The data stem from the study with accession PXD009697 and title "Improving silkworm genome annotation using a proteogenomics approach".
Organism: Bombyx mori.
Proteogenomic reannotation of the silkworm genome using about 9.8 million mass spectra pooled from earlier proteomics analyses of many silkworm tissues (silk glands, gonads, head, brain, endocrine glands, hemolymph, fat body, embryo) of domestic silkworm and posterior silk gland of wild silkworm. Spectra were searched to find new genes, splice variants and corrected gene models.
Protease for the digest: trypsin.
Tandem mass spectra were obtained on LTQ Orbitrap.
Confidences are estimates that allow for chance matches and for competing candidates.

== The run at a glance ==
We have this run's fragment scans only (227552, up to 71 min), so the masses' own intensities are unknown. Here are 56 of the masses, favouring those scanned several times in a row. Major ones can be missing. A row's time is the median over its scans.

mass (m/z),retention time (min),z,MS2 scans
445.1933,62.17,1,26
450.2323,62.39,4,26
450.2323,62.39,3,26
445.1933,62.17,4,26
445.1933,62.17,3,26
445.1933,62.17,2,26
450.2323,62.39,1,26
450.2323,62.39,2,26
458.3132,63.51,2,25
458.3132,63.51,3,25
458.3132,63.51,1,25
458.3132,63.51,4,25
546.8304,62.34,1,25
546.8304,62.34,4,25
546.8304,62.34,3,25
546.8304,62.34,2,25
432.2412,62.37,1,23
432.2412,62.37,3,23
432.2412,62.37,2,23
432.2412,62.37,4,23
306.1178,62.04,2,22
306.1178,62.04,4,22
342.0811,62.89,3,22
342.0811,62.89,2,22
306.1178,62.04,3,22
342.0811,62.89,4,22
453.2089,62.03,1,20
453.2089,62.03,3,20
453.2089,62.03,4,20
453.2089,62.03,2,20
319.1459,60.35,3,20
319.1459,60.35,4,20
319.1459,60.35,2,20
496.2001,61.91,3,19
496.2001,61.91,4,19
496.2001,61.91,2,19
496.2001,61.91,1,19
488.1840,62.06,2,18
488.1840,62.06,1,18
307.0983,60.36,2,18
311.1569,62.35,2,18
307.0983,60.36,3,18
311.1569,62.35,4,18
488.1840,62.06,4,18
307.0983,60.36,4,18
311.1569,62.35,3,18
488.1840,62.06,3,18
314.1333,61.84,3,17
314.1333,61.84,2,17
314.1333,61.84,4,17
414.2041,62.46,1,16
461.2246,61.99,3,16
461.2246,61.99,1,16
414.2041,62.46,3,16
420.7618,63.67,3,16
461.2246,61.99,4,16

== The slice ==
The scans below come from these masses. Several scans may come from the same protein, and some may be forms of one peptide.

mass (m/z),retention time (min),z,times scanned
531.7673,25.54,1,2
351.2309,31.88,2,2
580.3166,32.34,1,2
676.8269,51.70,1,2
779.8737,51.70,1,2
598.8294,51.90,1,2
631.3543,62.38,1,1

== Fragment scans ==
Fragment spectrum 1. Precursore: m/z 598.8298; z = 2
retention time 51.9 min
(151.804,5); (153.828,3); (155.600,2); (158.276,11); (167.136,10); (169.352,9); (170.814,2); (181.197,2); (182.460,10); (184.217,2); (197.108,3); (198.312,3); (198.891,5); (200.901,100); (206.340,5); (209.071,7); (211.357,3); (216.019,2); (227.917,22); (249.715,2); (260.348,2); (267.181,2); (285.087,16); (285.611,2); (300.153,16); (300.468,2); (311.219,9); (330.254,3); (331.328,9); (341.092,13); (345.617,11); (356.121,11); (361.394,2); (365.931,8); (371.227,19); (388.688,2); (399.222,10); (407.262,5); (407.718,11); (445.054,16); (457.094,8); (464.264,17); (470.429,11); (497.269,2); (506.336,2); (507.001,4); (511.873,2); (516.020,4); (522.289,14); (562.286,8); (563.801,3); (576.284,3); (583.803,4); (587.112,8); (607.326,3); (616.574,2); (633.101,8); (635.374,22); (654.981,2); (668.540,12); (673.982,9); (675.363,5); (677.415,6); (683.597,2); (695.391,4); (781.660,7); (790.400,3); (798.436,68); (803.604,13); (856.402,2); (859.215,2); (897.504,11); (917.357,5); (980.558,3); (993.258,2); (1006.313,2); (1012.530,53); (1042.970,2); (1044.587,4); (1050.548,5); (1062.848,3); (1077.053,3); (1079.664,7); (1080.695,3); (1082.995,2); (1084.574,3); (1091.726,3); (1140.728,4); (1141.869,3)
Fragment assignments: 407.26 [y3], 522.29 [y4], 635.37 [y5], 798.44 [y6], 897.50 [y7], 1012.53 [y8], 300.15 [b3], 399.22 [b4], 562.29 [b5], 675.36 [b6], 790.40 [b7], 1050.55 [b9], 371.23 [a4]
Hits:
1) LADVYLDFIK: 0.99
Protein: Enolase (100037426, A1YQ87)

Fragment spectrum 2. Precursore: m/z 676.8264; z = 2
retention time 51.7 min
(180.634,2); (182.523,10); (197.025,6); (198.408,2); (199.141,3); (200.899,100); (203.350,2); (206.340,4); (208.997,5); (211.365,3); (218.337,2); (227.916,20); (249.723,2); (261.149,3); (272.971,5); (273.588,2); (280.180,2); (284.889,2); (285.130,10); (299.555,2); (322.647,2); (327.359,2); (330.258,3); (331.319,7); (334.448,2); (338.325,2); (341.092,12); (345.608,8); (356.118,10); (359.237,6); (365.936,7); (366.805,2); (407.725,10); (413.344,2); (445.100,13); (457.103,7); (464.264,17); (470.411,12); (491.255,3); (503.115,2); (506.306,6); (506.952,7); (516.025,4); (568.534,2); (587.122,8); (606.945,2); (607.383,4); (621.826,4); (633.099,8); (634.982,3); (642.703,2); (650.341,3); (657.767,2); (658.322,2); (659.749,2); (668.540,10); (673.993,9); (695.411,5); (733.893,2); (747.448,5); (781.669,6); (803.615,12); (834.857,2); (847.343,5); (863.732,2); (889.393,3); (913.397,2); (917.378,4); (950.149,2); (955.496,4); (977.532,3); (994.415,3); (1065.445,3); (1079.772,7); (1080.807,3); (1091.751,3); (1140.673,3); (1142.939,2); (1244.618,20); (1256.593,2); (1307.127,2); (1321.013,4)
Fragment assignments: no assignments
Hits: no confident match

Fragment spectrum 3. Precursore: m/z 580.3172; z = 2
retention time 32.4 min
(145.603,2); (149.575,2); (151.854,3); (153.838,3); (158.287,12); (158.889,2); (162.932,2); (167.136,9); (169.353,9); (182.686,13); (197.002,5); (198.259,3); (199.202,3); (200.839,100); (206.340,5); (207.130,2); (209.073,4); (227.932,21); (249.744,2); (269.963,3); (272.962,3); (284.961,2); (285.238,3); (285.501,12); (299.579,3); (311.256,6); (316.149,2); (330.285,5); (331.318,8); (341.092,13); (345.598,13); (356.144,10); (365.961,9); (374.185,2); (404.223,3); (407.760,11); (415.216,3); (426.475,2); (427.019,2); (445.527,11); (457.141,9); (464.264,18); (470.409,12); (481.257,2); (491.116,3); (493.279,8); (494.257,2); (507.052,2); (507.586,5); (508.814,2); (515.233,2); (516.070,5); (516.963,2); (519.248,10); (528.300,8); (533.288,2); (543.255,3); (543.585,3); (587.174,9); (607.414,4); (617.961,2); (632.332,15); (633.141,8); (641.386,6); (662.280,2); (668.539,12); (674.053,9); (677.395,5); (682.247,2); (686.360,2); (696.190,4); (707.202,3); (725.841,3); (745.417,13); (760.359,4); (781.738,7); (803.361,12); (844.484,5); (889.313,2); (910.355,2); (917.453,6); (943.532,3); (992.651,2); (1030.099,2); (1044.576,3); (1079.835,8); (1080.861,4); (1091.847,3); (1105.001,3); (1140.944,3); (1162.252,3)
Fragment assignments: 404.22 [y4], 519.25 [y5], 632.33 [y6], 745.42 [y7], 844.48 [y8], 316.15 [b3], 415.22 [b4], 528.30 [b5], 641.39 [b6]
Hits:
1) TDVVLIDTAGR: 0.90
Protein: Signal recognition particle receptor alpha subunit (778512, Q0N2R5)

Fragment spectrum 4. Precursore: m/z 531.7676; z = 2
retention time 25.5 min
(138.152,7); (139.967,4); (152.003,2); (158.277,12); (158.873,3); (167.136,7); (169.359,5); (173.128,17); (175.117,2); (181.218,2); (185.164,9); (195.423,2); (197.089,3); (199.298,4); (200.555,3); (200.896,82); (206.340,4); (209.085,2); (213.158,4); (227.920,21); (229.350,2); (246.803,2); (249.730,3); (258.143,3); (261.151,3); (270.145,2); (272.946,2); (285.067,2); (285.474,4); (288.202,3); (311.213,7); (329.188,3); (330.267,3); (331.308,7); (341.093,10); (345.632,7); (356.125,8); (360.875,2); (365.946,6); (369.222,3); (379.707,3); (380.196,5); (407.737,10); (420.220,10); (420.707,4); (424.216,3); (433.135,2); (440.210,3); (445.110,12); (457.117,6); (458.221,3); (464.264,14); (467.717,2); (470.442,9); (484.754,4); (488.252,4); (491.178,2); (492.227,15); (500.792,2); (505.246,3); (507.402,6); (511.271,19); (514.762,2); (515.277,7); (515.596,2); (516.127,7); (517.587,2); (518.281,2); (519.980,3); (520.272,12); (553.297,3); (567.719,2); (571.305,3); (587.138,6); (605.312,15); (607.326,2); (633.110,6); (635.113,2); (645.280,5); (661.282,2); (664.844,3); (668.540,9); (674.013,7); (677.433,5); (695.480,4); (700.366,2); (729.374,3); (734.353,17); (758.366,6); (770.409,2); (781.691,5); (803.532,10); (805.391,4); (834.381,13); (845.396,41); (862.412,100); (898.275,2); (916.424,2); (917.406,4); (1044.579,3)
Fragment assignments: 492.23 [y4], 605.31 [y5], 734.35 [y6], 805.39 [y7], 862.41 [y8], 488.25 [y9^2], 258.14 [b3], 458.22 [b5], 571.31 [b6], 916.42 [b9], 440.21 [b5-18], 553.30 [b6-18], 173.13 [a2]
Hits:
1) SLGAEISEEK: 0.99
Protein: Eukaryotic translation initiation factor 3 subunit M (101737255, A0A8R1WIC7)

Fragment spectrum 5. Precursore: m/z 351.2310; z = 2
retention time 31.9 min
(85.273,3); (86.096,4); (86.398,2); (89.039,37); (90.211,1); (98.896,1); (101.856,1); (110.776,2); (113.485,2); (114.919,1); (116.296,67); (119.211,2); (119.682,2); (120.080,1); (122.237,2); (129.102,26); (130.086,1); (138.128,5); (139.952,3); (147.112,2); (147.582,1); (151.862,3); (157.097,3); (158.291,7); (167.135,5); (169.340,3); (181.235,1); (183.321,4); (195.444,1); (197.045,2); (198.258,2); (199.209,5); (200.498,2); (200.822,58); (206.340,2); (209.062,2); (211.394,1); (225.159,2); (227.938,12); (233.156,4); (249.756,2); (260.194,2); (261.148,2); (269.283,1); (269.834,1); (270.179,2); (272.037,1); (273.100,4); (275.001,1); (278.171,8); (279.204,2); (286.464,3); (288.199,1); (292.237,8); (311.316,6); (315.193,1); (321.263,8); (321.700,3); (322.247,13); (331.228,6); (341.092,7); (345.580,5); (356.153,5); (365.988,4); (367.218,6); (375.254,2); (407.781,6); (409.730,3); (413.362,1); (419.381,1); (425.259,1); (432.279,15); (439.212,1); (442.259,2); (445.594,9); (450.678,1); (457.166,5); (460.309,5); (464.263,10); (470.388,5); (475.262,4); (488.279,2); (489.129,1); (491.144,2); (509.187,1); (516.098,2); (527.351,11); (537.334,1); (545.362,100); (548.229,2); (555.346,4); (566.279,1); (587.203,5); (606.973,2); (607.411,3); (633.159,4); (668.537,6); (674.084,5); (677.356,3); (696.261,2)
Fragment assignments: 147.11 [y1], 260.19 [y2], 331.23 [y3], 432.28 [y4], 545.36 [y5], 157.10 [b2], 270.18 [b3], 442.26 [b5], 555.35 [b6], 130.09 [y1-17], 527.35 [y5-18], 537.33 [b6-18], 129.10 [a2], 86.10 [immonium L/I]
Hits:
1) GVLTAIK: 0.55
Protein: Enolase (100037426, A1YQ87), if the peptide is right

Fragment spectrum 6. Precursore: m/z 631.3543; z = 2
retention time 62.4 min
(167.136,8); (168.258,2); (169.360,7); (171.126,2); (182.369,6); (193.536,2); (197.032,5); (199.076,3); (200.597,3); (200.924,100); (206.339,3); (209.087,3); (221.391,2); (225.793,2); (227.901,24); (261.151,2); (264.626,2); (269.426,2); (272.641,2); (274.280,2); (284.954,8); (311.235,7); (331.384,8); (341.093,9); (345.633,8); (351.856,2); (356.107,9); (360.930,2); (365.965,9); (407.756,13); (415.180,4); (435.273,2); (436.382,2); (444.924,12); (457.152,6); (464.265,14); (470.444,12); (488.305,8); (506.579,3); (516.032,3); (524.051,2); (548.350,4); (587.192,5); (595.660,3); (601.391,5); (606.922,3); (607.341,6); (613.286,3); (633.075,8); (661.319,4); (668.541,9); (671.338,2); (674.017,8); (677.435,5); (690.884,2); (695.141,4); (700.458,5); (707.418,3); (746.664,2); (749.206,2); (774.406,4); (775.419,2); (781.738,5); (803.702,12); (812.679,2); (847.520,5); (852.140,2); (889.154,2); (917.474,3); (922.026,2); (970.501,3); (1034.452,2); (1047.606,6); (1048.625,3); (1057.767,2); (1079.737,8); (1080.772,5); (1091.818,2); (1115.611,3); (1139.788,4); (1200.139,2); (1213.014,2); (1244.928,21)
Fragment assignments: 488.31 [y4], 601.39 [y5], 700.46 [y6], 847.52 [y7], 1047.61 [y9], 415.18 [b4], 661.32 [b6], 774.41 [b7], 1115.61 [b10]
Hits:
1) DVEAFVIEVLK: 0.90
Protein: Eukaryotic translation initiation factor 3 subunit M (101737255, A0A8R1WIC7)

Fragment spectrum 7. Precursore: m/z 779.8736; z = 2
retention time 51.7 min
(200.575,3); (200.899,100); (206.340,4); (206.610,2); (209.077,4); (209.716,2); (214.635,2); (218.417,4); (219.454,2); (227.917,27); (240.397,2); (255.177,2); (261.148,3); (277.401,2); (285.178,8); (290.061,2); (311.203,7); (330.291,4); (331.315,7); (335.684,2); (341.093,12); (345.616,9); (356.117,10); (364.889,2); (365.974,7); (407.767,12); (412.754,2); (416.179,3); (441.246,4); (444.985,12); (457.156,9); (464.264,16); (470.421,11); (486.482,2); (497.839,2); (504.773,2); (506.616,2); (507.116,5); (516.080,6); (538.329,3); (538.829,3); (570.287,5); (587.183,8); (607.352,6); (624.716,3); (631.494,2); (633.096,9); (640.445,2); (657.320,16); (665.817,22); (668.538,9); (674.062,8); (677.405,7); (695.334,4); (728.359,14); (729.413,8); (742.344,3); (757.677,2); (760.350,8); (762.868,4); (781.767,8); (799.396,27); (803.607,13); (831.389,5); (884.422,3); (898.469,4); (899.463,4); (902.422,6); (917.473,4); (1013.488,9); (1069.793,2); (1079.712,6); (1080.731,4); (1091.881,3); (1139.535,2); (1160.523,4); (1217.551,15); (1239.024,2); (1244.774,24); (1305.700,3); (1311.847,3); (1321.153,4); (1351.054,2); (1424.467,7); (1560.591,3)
Fragment assignments: 441.25 [y3], 570.29 [y4], 657.32 [y5], 728.36 [y6], 799.40 [y7], 898.47 [y8], 1013.49 [y9], 1160.52 [y10], 1217.55 [y11], 665.82 [y12^2], 760.35 [b7], 831.39 [b8], 902.42 [b9], 742.34 [b7-18], 884.42 [b9-18]
Hits:
1) IDIGM(ox)DVAASEFFK: 0.99
Protein: Enolase (100037426, A1YQ87)

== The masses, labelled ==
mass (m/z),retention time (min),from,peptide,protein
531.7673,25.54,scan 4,SLGAEISEEK,Eukaryotic translation initiation factor 3 subunit M (A0A8R1WIC7)
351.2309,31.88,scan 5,GVLTAIK (uncertain),"Enolase (A1YQ87), if the peptide is right"
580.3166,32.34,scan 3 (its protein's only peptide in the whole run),TDVVLIDTAGR,Signal recognition particle receptor alpha subunit (Q0N2R5) (rests on one peptide)
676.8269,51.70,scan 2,no label,-
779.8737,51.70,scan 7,IDIGM(ox)DVAASEFFK,Enolase (A1YQ87)
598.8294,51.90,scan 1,LADVYLDFIK,Enolase (A1YQ87)
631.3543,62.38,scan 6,DVEAFVIEVLK,Eukaryotic translation initiation factor 3 subunit M (A0A8R1WIC7)

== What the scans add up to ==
- Scans 1 and 7: 2 peptides of Enolase (100037426, A1YQ87). These scans cover residues 240-253 and 277-286 of its 433 residues. Scan 5 may belong here too.
- Scans 4 and 6: 2 peptides of Eukaryotic translation initiation factor 3 subunit M (101737255, A0A8R1WIC7). These scans cover residues 25-34 and 308-318 of its 386 residues.